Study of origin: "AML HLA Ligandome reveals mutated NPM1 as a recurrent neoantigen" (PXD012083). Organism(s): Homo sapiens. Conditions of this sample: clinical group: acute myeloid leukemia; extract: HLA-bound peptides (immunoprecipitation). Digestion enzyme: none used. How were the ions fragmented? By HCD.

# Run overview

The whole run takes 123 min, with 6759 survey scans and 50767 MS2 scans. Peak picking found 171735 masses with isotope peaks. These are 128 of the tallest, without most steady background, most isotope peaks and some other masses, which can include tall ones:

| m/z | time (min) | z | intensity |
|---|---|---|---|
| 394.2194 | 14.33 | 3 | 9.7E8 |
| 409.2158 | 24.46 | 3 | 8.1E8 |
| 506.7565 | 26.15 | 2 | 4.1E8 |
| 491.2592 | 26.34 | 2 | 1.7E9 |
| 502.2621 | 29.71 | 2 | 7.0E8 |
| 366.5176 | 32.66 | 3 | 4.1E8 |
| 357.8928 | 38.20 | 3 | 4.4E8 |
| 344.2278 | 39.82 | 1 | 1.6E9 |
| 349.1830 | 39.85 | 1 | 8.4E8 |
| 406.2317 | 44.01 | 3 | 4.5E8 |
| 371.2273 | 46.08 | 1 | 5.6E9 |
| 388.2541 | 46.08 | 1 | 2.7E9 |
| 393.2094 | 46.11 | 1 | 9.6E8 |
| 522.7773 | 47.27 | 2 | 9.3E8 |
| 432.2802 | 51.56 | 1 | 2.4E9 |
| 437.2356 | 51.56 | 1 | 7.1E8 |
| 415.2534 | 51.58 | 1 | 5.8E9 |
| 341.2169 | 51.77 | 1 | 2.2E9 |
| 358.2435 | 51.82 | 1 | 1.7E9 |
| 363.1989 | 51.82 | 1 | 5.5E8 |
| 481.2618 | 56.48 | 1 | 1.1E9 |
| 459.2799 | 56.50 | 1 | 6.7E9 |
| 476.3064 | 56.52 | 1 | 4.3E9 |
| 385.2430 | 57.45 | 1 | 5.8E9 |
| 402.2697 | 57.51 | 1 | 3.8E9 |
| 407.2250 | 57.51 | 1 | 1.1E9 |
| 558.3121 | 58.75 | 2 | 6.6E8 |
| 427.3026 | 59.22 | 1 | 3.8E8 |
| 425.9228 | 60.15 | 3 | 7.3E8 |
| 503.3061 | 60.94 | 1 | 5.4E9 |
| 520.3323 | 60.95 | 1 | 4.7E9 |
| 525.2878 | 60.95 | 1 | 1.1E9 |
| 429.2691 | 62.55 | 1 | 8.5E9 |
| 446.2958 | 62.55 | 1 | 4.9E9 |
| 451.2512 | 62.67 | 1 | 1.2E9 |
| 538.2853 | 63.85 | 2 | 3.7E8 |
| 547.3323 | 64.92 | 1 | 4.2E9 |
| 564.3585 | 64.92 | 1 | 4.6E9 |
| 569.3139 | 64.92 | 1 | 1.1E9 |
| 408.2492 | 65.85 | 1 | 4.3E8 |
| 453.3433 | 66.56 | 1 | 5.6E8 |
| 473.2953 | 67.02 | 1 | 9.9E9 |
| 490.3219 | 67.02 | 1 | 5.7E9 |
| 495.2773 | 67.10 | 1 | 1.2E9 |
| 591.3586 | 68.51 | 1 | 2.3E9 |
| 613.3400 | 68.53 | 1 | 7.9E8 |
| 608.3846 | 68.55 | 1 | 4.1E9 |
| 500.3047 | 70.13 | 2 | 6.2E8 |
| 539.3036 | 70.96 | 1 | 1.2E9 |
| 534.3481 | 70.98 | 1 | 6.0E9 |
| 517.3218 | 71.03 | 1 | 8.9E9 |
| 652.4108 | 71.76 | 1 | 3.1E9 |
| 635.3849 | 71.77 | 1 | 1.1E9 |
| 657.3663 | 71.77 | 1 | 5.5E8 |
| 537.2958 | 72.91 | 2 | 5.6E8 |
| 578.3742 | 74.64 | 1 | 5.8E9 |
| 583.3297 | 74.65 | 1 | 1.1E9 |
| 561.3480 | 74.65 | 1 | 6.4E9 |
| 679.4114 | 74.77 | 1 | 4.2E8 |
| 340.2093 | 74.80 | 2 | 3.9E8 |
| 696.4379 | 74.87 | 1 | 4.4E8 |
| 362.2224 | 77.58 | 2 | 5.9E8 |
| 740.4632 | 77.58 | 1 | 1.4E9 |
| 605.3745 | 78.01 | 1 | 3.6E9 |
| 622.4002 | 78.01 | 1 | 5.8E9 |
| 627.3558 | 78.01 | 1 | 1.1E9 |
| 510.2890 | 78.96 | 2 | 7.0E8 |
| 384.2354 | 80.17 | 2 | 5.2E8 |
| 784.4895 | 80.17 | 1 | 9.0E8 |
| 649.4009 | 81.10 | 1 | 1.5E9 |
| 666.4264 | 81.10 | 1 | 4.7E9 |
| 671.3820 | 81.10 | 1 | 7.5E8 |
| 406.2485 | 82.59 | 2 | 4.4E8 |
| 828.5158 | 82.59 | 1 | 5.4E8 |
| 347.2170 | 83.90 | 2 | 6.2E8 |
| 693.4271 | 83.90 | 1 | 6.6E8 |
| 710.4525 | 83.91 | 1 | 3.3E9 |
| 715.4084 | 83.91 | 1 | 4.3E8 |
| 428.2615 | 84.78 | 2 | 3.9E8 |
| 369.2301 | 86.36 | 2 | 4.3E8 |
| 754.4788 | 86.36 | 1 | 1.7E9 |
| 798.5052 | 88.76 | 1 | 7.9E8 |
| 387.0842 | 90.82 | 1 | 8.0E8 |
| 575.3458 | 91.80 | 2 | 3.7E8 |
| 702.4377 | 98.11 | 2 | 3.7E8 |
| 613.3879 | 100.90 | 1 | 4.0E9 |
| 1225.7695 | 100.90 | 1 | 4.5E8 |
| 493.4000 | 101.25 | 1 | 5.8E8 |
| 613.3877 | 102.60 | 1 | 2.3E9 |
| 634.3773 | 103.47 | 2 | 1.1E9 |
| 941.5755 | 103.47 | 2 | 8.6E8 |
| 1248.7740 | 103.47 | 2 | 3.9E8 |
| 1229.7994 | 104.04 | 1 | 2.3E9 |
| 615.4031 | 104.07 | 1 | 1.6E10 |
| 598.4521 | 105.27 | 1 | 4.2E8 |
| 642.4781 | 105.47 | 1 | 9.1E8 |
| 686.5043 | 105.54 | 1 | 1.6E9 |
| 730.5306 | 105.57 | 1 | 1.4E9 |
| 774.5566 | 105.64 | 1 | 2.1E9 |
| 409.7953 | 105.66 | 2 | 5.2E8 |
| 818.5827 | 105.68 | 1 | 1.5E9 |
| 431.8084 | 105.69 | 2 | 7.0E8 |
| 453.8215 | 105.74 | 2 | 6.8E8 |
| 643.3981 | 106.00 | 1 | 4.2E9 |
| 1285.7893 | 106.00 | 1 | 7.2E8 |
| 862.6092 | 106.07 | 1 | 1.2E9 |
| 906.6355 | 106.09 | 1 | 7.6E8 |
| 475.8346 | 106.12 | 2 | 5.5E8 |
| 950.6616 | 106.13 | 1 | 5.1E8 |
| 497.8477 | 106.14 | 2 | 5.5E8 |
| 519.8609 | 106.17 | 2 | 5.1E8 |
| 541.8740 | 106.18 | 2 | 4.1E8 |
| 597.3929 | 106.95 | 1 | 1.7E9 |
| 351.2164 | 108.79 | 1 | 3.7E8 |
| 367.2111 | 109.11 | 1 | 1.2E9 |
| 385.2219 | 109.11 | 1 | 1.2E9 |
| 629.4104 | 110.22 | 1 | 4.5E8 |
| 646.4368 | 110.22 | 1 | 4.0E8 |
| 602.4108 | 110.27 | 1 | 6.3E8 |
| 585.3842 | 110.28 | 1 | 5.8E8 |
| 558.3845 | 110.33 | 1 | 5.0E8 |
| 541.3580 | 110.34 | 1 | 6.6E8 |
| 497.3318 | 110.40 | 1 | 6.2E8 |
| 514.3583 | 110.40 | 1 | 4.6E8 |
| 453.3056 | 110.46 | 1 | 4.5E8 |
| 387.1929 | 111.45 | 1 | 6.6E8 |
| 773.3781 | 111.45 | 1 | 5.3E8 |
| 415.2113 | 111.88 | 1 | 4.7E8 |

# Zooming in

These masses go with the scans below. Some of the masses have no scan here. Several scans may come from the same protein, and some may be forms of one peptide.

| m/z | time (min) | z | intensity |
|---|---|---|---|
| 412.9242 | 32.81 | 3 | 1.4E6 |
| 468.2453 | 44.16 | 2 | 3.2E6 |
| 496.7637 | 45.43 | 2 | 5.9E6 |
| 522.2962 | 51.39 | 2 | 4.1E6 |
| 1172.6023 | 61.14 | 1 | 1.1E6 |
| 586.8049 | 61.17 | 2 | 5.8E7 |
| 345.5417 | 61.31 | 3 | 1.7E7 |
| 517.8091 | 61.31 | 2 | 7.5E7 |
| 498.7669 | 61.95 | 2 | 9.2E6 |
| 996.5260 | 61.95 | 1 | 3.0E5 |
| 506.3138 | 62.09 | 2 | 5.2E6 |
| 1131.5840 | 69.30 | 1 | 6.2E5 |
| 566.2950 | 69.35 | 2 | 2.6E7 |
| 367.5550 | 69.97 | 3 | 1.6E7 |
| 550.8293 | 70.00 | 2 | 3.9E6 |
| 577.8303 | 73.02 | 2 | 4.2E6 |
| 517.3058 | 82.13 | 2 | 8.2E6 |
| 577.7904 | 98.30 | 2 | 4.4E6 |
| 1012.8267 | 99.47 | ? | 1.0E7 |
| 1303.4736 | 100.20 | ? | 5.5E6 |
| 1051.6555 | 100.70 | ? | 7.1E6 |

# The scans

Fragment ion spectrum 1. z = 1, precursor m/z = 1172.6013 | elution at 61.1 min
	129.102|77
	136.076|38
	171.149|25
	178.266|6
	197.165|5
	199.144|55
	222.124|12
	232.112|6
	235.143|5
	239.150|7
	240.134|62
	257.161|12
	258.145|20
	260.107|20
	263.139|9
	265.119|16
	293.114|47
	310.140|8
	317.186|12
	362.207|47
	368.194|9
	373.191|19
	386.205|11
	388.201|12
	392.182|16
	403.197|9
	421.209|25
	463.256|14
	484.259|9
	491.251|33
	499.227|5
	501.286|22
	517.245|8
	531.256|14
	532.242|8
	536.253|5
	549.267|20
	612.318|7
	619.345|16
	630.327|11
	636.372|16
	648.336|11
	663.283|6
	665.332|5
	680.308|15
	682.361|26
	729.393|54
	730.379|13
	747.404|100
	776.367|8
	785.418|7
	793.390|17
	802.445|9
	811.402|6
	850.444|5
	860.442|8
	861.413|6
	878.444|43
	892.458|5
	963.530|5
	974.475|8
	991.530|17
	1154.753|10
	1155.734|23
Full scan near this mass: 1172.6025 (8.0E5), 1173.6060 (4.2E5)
Assigned peaks: b(6) = 747.404, int. EK-H2O = 240.134, b(2) = 199.144, b(6)-H2O = 729.393, b(3) = 362.207, int. YE = 293.114, b(7) = 878.444, imm Y = 136.076, b(4) = 491.251, y(5) = 682.361, int. YEK = 421.209, a(2) = 171.149, int. KQML = 501.286, int. EK = 258.145, int. YEKQ = 549.267, int. QM = 260.107, int. QML = 373.191, y(6)-H2O = 793.390, b(8) = 991.530, int. YE-CO = 265.119, b(5) = 619.345, int. VYE = 392.182, a(4) = 463.256, b(6)-NH3 = 730.379, int. KQM = 388.201, int. KQ = 257.161, int. EKQ = 386.205, int. YEK-H2O = 403.197, int. VY = 263.139, int. EKQ-H2O = 368.194, int. EKQM = 517.245, y(7) = 974.475, b(7)-H2O = 860.442, b(7)-NH3 = 861.413, y(6) = 811.402, int. QM-CO = 232.112, y(4)-H2O = 536.253, int. VY-CO = 235.143, a(7) = 850.444, y(5)-NH3 = 665.332, a(8) = 963.530
Candidate peptides:
* VVYEKQMLY [99%]

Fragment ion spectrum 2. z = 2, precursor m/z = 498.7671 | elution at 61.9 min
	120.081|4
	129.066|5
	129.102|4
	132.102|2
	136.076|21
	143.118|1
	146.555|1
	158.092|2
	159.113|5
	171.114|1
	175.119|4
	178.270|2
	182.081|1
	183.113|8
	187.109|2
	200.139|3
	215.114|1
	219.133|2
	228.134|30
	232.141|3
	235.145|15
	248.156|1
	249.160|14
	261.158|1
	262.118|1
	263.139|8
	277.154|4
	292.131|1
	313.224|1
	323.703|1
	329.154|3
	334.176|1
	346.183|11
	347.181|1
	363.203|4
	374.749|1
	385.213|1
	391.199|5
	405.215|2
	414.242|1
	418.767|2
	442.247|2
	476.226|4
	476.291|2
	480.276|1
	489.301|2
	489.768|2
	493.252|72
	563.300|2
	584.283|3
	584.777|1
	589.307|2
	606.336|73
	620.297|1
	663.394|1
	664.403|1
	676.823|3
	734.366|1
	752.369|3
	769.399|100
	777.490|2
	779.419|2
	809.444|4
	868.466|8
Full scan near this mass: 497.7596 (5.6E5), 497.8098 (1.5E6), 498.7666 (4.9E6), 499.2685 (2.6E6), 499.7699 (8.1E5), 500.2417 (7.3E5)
Assigned peaks: y(6) = 769.399, y(5) = 606.336, y(4) = 493.252, b(3) = 228.134, imm Y = 136.076, int. VY-CO = 235.145, int. YI-CO = 249.160, y(3) = 346.183, y(7) = 868.466, int. VY = 263.139, b(4) = 391.199, b(2) = 129.066, y(1) = 175.119, int. YI = 277.154, imm F = 120.081, a(4) = 363.203, y(4)-NH3 = 476.226, y(3)-NH3 = 329.154, y(6)-NH3 = 752.369, y(2) = 232.141, a(3) = 200.139, y(5)-NH3 = 589.307, y(1)-NH3 = 158.092, int. IF = 261.158, int. FN = 262.118, y(2)-NH3 = 215.114, int. AV = 171.114, int. AVY = 334.176, int. AV-CO = 143.118
Candidate peptides:
* GAVYIFNGR [99%]

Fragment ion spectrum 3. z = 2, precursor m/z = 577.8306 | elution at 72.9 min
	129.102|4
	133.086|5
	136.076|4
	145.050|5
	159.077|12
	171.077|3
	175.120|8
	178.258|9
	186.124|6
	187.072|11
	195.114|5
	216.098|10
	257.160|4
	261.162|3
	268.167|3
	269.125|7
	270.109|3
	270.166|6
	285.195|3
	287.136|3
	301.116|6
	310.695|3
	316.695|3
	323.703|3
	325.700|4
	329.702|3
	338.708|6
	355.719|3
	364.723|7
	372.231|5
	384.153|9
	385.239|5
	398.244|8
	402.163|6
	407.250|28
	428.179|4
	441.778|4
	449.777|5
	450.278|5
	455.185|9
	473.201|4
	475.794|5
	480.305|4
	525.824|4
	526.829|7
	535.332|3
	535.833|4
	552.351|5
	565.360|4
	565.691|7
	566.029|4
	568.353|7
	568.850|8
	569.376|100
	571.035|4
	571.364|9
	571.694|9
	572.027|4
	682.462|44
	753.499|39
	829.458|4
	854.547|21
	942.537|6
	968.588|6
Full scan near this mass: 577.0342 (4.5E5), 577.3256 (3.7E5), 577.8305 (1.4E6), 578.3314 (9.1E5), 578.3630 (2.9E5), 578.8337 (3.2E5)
Assigned peaks: y(5) = 569.376, y(6) = 682.462, y(7) = 753.499, y(8) = 854.547, a(2) = 159.077, b(2) = 187.072, int. NT = 216.098, b(4)-H2O = 384.153, b(5)-H2O = 455.185, y(1) = 175.120, int. ANT-H2O = 269.125, b(3) = 301.116, b(4) = 402.163, y(9) = 968.588, y(9)-H2O(2+) = 475.794, y(5)-NH3 = 552.351, b(5) = 473.201, int. ANT = 287.136, y(5)(2+) = 285.195
Candidate peptides:
* DANTALPLALR [99%]

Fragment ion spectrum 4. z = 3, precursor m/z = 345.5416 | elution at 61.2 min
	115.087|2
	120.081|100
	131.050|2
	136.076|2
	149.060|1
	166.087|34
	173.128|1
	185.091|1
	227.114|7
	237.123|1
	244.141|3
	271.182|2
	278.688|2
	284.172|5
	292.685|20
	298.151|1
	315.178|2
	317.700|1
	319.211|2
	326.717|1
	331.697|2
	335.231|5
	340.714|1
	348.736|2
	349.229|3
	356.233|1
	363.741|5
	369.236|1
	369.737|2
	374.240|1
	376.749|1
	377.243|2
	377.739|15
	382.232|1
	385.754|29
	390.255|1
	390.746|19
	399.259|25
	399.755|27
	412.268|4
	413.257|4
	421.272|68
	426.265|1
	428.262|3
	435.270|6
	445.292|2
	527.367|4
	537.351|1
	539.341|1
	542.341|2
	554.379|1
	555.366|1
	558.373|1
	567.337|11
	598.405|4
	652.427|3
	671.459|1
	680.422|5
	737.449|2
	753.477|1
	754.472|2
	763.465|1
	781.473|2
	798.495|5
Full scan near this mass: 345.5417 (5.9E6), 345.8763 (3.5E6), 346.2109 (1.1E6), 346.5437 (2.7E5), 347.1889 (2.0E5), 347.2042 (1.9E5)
Assigned peaks: imm F = 120.081, y(1) = 166.087, b(7)(2+) = 399.755, b(5)(2+) = 292.685, b(7)-H2O(2+) = 390.746, b(5)-NH3 = 567.337, b(2)-NH3 = 227.114, b(8)(2+) = 435.270, b(7) = 798.495, b(6)-NH3 = 680.422, b(5)-NH3(2+) = 284.172, b(6)(2+) = 349.229, b(4) = 428.262, b(2) = 244.141, b(7)-NH3 = 781.473, b(3) = 315.178, y(2) = 237.123, b(6)-NH3(2+) = 340.714, b(8)-H2O(2+) = 426.265, b(3)-NH3 = 298.151
Candidate peptides:
* SRALRLTAF [99%]

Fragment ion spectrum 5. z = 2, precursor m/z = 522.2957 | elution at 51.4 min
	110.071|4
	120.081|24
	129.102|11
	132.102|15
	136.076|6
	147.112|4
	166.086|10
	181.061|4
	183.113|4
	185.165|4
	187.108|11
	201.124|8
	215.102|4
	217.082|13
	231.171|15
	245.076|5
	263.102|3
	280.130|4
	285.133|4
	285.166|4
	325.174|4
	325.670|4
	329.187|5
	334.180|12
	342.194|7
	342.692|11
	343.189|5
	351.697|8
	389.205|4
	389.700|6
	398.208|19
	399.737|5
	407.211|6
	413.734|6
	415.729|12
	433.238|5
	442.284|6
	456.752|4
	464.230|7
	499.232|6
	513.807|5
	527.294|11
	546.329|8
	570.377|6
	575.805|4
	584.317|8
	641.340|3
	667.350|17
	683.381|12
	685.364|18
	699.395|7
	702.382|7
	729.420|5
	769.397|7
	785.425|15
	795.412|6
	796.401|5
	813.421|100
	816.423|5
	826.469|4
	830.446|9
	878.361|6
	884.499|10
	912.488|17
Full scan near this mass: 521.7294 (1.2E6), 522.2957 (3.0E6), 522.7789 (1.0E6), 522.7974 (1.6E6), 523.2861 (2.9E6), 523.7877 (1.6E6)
Assigned peaks: b(7) = 813.421, b(7)-H2O(2+) = 398.208, b(6) = 685.364, b(8) = 912.488, b(6)-H2O = 667.350, y(1) = 132.102, y(2) = 231.171, a(7) = 785.425, b(6)-H2O(2+) = 334.180, b(4) = 527.294, a(8) = 884.499, b(5) = 584.317, b(7)-H2O = 795.412, b(7)(2+) = 407.211, b(7)-NH3 = 796.401, b(6)(2+) = 343.189, b(8)(2+) = 456.752, b(2) = 285.166
Candidate peptides:
* QRIEGTQVL [99%]

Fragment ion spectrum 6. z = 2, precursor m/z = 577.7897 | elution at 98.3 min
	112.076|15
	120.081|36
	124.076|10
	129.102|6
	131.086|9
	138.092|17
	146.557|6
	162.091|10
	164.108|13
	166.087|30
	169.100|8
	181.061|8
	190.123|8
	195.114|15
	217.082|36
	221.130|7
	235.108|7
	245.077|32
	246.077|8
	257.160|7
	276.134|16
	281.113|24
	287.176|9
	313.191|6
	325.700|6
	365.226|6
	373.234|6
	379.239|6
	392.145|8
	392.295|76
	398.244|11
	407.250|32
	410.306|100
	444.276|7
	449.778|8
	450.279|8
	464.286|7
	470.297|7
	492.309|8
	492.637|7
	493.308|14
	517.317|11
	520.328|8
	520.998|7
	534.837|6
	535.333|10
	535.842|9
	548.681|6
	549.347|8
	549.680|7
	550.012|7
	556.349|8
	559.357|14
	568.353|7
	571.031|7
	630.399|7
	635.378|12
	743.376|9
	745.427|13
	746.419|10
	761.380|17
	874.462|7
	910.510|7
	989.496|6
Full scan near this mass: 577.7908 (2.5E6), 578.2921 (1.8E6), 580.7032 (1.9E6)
Assigned peaks: a(2) = 217.082, imm F = 120.081, b(2) = 245.077, y(1) = 166.087, y(2) = 281.113, b(6) = 761.380, y(6)-H2O = 745.427, y(5) = 635.378, int. FQKI = 517.317, b(6)-H2O = 743.376, b(3) = 392.145, b(7) = 874.462, y(7) = 910.510, int. KILD = 470.297, b(8) = 989.496
Candidate peptides:
* DEFQKILDF [99%]

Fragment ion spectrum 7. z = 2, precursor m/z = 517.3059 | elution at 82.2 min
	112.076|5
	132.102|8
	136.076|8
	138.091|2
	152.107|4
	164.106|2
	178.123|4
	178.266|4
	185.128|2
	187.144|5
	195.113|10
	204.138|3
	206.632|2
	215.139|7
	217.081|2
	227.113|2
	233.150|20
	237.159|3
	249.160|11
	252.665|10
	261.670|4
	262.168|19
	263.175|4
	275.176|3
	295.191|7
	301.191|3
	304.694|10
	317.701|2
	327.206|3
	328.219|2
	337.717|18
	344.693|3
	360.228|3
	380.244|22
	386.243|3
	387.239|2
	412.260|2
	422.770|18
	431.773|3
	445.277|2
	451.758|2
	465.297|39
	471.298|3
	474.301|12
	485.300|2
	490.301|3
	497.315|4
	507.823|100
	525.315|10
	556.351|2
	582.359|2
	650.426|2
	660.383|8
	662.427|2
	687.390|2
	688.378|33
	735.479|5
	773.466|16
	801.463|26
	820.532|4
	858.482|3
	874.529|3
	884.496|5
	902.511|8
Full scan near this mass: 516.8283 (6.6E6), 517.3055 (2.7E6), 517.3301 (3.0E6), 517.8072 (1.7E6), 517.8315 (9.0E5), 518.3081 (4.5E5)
Assigned peaks: b(6) = 688.378, b(7) = 801.463, y(2) = 233.150, a(7) = 773.466, b(5) = 525.315, y(1) = 132.102, b(8) = 902.511, imm Y = 136.076, a(6) = 660.383, y(2)-H2O = 215.139, b(8)-H2O = 884.496, b(6)(2+) = 344.693, b(8)(2+) = 451.758, y(3)-H2O = 328.219, b(2)-NH3 = 227.113
Candidate peptides:
* SRLPAYLTI [80%]

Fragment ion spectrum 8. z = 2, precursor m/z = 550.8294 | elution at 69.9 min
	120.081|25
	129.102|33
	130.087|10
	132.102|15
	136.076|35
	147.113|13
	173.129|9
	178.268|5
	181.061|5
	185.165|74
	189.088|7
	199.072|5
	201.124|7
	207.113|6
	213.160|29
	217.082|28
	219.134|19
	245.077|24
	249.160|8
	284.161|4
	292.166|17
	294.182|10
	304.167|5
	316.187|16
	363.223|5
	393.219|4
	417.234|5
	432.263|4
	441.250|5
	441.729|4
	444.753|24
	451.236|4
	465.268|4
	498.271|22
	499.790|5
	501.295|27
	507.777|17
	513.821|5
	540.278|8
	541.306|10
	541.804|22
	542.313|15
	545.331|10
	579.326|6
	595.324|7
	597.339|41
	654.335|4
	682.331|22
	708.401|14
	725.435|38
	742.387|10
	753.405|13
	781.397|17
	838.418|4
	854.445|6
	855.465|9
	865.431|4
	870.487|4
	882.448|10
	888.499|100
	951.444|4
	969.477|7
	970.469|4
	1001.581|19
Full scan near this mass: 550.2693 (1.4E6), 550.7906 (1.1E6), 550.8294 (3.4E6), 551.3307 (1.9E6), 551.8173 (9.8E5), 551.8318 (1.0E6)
Assigned peaks: y(7) = 888.499, a(2) = 185.165, y(5) = 597.339, y(6) = 725.435, imm Y = 136.076, y(1)-H2O = 129.102, b(2) = 213.160, y(8)(2+) = 501.295, imm F = 120.081, y(7)(2+) = 444.753, y(4) = 498.271, y(8) = 1001.581, int. YK = 292.166, parent-NH3(2+) = 542.313, y(1) = 147.113, y(1)-NH3 = 130.087, y(2) = 294.182, y(6)(2+) = 363.223, y(3) = 441.250, int. VGF = 304.167, int. KVGF = 432.263, int. VGFF = 451.236
Candidate peptides:
* VLYKVGFFK [99%]

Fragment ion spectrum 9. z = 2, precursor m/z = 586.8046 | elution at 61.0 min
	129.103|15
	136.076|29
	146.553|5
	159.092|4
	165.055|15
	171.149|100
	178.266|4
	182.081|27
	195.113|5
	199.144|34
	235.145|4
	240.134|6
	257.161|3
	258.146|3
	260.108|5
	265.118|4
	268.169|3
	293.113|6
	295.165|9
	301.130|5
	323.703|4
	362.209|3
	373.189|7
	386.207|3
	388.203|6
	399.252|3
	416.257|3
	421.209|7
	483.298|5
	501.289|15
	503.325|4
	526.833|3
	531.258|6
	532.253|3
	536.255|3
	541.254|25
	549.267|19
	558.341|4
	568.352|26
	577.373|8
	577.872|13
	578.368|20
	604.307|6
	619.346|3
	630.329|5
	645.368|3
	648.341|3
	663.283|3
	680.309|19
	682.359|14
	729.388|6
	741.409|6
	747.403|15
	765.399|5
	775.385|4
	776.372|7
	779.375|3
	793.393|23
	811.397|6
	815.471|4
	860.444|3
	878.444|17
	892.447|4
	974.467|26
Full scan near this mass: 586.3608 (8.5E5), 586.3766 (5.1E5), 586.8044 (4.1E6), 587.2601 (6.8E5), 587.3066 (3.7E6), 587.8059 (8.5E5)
The same neutral mass as scan 1, at another charge and at about the same time. The peaks in common include that scan's b(2), b(3), b(5), b(6), b(7), y(5), y(6) and y(7).
Assigned peaks: a(2) = 171.149, b(2) = 199.144, imm Y = 136.076, y(1) = 182.081, y(7) = 974.467, y(6)-H2O = 793.393, int. YEKQ = 549.267, b(7) = 878.444, b(6) = 747.403, int. KQML = 501.289, y(5) = 682.359, y(2) = 295.165, int. YEK = 421.209, int. QML = 373.189, int. EK-H2O = 240.134, y(6) = 811.397, int. YE = 293.113, b(6)-H2O = 729.388, int. KQM = 388.203, int. QM = 260.108, int. YE-CO = 265.118, int. KQ = 257.161, b(5) = 619.346, int. EK = 258.146, b(3) = 362.209, y(4)-H2O = 536.255
Candidate peptides:
* VVYEKQMLY [99%]

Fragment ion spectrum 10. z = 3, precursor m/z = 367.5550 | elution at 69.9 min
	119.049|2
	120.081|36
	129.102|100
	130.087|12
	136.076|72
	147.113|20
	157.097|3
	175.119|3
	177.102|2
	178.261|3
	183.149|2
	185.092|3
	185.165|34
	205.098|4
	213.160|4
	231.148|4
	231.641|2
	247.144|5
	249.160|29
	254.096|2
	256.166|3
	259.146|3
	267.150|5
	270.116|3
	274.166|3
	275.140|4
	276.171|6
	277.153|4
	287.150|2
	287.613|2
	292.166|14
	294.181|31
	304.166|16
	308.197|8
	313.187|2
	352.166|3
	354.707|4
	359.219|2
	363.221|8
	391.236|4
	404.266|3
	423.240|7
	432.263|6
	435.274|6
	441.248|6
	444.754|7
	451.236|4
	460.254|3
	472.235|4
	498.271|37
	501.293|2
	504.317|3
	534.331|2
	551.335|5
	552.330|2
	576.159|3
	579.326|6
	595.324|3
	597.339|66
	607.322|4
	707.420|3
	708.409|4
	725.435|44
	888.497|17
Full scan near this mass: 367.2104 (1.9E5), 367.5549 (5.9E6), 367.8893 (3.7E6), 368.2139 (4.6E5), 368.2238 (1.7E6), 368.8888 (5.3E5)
The same neutral mass as scan 8, at another charge and at about the same time. The peaks in common include that scan's y(3), y(4), y(5), y(6), y(6)(2+), y(7), y(7)(2+) and y(8)(2+).
Assigned peaks: y(1)-H2O = 129.102, imm Y = 136.076, y(5) = 597.339, y(6) = 725.435, y(4) = 498.271, imm F = 120.081, a(2) = 185.165, y(2) = 294.181, y(1) = 147.113, y(7) = 888.497, int. VGF = 304.166, int. YK = 292.166, y(1)-NH3 = 130.087, y(6)(2+) = 363.221, y(3)-H2O = 423.240, y(7)(2+) = 444.754, y(3) = 441.248, int. KVGF = 432.263, y(2)-H2O = 276.171, b(2) = 213.160, int. YKV = 391.236, int. VGFF = 451.236, y(6)-NH3(2+) = 354.707, y(2)-NH3 = 277.153, y(6)-NH3 = 708.409, int. GF = 205.098, b(4) = 504.317, int. GFF = 352.166, int. VG = 157.097, int. GF-CO = 177.102, y(8)(2+) = 501.293
Candidate peptides:
* VLYKVGFFK [99%]

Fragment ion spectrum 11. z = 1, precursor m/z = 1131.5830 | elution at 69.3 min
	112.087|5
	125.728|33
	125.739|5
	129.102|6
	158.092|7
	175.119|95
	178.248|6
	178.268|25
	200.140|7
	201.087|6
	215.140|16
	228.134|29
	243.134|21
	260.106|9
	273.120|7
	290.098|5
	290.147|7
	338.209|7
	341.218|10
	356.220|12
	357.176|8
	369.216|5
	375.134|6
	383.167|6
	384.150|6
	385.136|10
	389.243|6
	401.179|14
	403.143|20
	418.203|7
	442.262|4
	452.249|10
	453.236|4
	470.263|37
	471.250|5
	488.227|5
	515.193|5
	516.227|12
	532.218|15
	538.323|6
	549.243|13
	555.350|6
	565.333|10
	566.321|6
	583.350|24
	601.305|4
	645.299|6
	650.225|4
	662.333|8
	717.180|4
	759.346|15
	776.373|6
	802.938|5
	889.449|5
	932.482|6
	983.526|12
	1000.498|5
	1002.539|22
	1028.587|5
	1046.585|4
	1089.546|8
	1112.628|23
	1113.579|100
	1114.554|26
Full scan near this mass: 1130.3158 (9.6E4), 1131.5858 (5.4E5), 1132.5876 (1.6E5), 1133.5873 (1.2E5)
Assigned peaks: parent-H2O = 1113.579, y(1) = 175.119, b(4) = 470.263, int. IN = 228.134, parent-NH3 = 1114.554, b(5) = 583.350, y(8) = 1002.539, b(2) = 243.134, a(2) = 215.140, y(4)-NH3 = 532.218, y(6)-NH3 = 759.346, y(4) = 549.243, b(3) = 356.220, b(4)-H2O = 452.249, b(5)-H2O = 565.333, int. IIN = 341.218, int. MQ = 260.106, y(5) = 662.333, int. IN-CO = 200.140, y(2) = 290.147, y(3) = 418.203, b(5)-NH3 = 566.321, a(5) = 555.350, int. MQD = 375.134, y(6) = 776.373, y(5)-NH3 = 645.299, imm R-NH3 = 112.087, y(7) = 889.449, b(4)-NH3 = 453.236
Candidate peptides:
* EIINIMQDR [99%]

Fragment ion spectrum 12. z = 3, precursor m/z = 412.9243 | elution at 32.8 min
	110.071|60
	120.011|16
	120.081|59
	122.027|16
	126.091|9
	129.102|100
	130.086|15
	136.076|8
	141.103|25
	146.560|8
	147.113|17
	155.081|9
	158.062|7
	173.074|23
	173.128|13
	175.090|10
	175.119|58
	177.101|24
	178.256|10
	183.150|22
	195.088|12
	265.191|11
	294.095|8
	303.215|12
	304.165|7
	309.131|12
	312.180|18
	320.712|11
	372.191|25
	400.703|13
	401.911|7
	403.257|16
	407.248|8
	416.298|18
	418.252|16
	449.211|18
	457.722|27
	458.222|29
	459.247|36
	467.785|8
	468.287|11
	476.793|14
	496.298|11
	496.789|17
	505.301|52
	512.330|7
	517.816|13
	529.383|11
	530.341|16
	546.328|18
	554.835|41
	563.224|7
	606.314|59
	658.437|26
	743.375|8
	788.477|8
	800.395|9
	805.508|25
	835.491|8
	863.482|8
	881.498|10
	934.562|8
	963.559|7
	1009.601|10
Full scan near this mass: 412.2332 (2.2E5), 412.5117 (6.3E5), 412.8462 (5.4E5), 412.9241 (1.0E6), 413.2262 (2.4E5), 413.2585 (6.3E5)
Assigned peaks: y(1)-H2O = 129.102, imm F = 120.081, y(8)(2+) = 505.301, y(9)(2+) = 554.835, y(5) = 658.437, y(6) = 805.508, y(9)-NH3(2+) = 546.328, y(1) = 147.113, y(8)-NH3(2+) = 496.789, y(4) = 530.341, y(6)(2+) = 403.257, y(1)-NH3 = 130.086, y(7)(2+) = 476.793, y(8) = 1009.601, parent-NH3(3+) = 407.248, y(6)-NH3 = 788.477, int. VGF = 304.165, y(4)-H2O = 512.330
Candidate peptides:
* KVGFFKRNLK [99%]

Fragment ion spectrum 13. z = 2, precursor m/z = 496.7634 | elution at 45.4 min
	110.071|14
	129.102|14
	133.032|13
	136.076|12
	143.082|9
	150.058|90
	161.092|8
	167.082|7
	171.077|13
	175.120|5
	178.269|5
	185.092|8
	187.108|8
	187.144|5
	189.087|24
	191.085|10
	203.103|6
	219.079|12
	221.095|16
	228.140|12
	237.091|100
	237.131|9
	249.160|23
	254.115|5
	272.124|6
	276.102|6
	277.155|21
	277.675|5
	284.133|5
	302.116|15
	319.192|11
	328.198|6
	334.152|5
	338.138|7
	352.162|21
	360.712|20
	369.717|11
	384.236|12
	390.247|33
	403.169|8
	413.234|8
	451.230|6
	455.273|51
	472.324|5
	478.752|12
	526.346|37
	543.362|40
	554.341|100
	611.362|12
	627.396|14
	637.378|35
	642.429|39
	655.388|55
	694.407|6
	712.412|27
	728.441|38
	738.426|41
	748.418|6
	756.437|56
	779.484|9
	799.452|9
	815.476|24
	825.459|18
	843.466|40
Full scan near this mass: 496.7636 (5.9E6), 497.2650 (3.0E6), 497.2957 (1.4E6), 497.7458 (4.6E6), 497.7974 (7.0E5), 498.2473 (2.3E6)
Assigned peaks: y(2) = 237.091, b(5) = 554.341, y(1) = 150.058, b(7) = 756.437, b(6) = 655.388, b(4) = 455.273, b(7)-H2O = 738.426, b(8) = 843.466, a(7) = 728.441, a(5) = 526.346, b(6)-H2O = 637.378, a(8) = 815.476, int. TS = 189.087, b(8)-H2O = 825.459, a(6) = 627.396, int. TS-H2O = 171.077, b(3) = 384.236, b(4)(2+) = 228.140, y(2)-H2O = 219.079, b(6)-H2O(2+) = 319.192, b(7)-H2O(2+) = 369.717, int. TS-CO = 161.092, int. TT-H2O = 185.092, b(8)-H2O(2+) = 413.234, y(3) = 338.138, b(6)(2+) = 328.198, int. TT = 203.103, b(5)(2+) = 277.675
Candidate peptides:
* RNIAVTTSM [99%]
Further peaks fit a co-eluting peptide: DVHVAVVVR, 2+, precursor 497.30. Ions: y(1) = 175.120, b(3) = 352.162, b(4) = 451.230, y(4) = 472.324, y(5) = 543.362, y(6) = 642.429, y(7) = 779.484

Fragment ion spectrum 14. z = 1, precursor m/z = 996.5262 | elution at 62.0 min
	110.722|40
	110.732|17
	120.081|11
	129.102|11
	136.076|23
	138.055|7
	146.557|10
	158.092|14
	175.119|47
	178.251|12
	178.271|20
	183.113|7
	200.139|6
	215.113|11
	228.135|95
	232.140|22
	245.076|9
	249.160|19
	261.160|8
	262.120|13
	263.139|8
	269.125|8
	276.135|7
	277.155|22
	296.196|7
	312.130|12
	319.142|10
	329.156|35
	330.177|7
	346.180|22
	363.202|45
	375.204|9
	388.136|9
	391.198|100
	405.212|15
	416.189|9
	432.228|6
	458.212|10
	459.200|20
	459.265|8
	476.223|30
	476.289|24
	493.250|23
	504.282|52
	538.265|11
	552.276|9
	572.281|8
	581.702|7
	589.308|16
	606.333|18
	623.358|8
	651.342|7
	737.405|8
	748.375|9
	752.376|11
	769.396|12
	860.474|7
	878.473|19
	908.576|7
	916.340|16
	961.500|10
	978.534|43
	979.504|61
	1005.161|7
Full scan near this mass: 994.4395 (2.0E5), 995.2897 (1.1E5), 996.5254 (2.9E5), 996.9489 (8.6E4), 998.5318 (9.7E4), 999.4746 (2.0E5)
Same neutral mass as scan 2, in a different charge state and at about the same time. Shared peaks include that scan's b(3), b(4), y(1), y(2), y(3), y(4), y(5) and y(6).
Assigned peaks: b(4) = 391.198, b(3) = 228.135, parent-NH3 = 979.504, b(5) = 504.282, y(1) = 175.119, a(4) = 363.202, y(4)-NH3 = 476.223, a(5) = 476.289, imm Y = 136.076, y(4) = 493.250, y(3) = 346.180, y(2) = 232.140, int. YI = 277.155, int. YI-CO = 249.160, y(5) = 606.333, y(5)-NH3 = 589.308, int. FN = 262.120, y(6) = 769.396, y(6)-NH3 = 752.376, imm F = 120.081, int. YIFN = 538.265, int. FNG = 319.142, int. IFN = 375.204, b(7)-NH3 = 748.375, int. VY = 263.139, a(6) = 623.358, int. IF = 261.160, b(6) = 651.342, a(3) = 200.139
Candidate peptides:
* GAVYIFNGR [99%]

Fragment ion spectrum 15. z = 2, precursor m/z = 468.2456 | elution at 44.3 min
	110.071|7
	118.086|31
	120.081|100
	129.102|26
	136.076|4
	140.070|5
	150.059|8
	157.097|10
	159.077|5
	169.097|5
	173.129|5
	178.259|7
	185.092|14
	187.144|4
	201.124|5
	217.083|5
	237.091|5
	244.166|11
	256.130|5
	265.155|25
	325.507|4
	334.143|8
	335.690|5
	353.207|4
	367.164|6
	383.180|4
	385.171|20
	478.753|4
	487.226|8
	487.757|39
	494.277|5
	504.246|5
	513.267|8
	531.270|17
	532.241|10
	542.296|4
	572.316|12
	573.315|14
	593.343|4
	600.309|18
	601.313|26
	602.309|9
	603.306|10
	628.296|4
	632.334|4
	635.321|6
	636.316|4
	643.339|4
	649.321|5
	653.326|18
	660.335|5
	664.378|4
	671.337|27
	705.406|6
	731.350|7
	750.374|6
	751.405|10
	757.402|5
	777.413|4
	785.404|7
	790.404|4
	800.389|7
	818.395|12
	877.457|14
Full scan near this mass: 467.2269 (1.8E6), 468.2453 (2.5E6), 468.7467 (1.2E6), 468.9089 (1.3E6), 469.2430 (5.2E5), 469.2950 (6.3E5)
Assigned peaks: imm F = 120.081, y(1) = 118.086, b(7) = 671.337, y(2) = 265.155, int. PASE = 385.171, b(7)-H2O = 653.326, int. PASEF = 532.241, b(8)-H2O = 800.389, int. PAS = 256.130, y(6) = 649.321, b(2) = 159.077, b(6) = 542.296, y(7) = 777.413, a(7) = 643.339
Candidate peptides:
* ASKPASEFV [99%]
Further peaks fit a co-eluting peptide: SPSAVFATR, 2+, precursor 468.25. Ions: b(2) = 185.092, y(5) = 593.343, b(7) = 660.335, y(6) = 664.378, y(7) = 751.405

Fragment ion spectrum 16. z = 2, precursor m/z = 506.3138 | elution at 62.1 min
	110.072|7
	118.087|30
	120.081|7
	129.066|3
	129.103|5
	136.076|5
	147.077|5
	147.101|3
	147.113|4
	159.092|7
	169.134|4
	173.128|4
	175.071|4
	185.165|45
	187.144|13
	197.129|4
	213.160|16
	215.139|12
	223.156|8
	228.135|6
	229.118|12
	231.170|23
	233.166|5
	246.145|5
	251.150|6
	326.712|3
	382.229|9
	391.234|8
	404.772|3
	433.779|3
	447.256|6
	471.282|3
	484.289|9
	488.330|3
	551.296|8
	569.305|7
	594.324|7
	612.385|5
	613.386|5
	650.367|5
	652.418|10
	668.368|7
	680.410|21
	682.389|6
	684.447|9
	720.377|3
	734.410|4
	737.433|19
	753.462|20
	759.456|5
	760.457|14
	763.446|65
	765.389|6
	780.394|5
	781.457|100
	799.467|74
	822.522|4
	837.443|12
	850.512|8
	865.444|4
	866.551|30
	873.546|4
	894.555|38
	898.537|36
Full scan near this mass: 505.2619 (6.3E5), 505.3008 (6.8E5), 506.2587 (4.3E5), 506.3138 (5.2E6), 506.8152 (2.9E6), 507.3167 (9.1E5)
Assigned peaks: b(7) = 781.457, y(7) = 799.467, b(7)-H2O = 763.446, a(2) = 185.165, y(8) = 898.537, y(1) = 118.087, y(2) = 231.170, b(6) = 680.410, a(7) = 753.462, b(2) = 213.160, int. TL-CO = 187.144, int. TL = 215.139, a(6) = 652.418, b(7)-H2O(2+) = 382.229, b(4) = 484.289, y(6) = 684.447, b(7)(2+) = 391.234, int. PV-CO = 169.134, int. PV = 197.129
Candidate peptides:
* IVDRPVTLV [99%]

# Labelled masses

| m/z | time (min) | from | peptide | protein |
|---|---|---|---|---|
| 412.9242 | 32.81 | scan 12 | KVGFFKRNLK | ITGAL |
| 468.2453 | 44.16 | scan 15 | ASKPASEFV | ITGAL |
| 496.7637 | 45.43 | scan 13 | RNIAVTTSM | ITGAL |
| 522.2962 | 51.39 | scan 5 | QRIEGTQVL | ITGAL |
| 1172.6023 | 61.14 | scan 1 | VVYEKQMLY | ITGAL |
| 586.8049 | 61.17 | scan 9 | VVYEKQMLY | ITGAL |
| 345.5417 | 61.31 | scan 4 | SRALRLTAF | ITGAL |
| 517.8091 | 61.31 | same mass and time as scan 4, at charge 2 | SRALRLTAF | ITGAL |
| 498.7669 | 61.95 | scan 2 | GAVYIFNGR | ITGAL |
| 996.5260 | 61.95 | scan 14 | GAVYIFNGR | ITGAL |
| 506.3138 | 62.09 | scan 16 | IVDRPVTLV | NDUFB10 |
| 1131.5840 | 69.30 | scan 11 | EIINIMQDR | NDUFB10 |
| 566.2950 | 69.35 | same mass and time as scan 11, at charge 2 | EIINIMQDR | NDUFB10 |
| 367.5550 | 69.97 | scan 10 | VLYKVGFFK | ITGAL (or a close relative) |
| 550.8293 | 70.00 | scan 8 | VLYKVGFFK | ITGAL (or a close relative) |
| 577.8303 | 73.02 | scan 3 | DANTALPLALR | AP5Z1 |
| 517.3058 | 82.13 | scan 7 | SRLPAYLTI (uncertain) | USP14, if the peptide is right |
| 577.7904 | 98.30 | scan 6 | DEFQKILDF | ITGAL |
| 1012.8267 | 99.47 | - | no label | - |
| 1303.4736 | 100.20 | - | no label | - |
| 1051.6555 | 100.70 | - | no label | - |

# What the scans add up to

- Scans 1, 2, 4, 5, 6, 8, 9, 10, 12, 13, 14 and 15: 9 peptides of Integrin alpha-L (ITGAL, P20701). These scans cover residues 170-178, 303-311, 549-557, 567-575, 697-705, 790-798, 1083-1091 and 1110-1122 of its 1170 residues. 1 of the peptides could also come from a close relative.
- Scans 11 and 16: 2 peptides of NADH dehydrogenase [ubiquinone] 1 beta subcomplex subunit 10 (NDUFB10, O96000). These scans cover residues 34-42 and 95-103 of its 172 residues.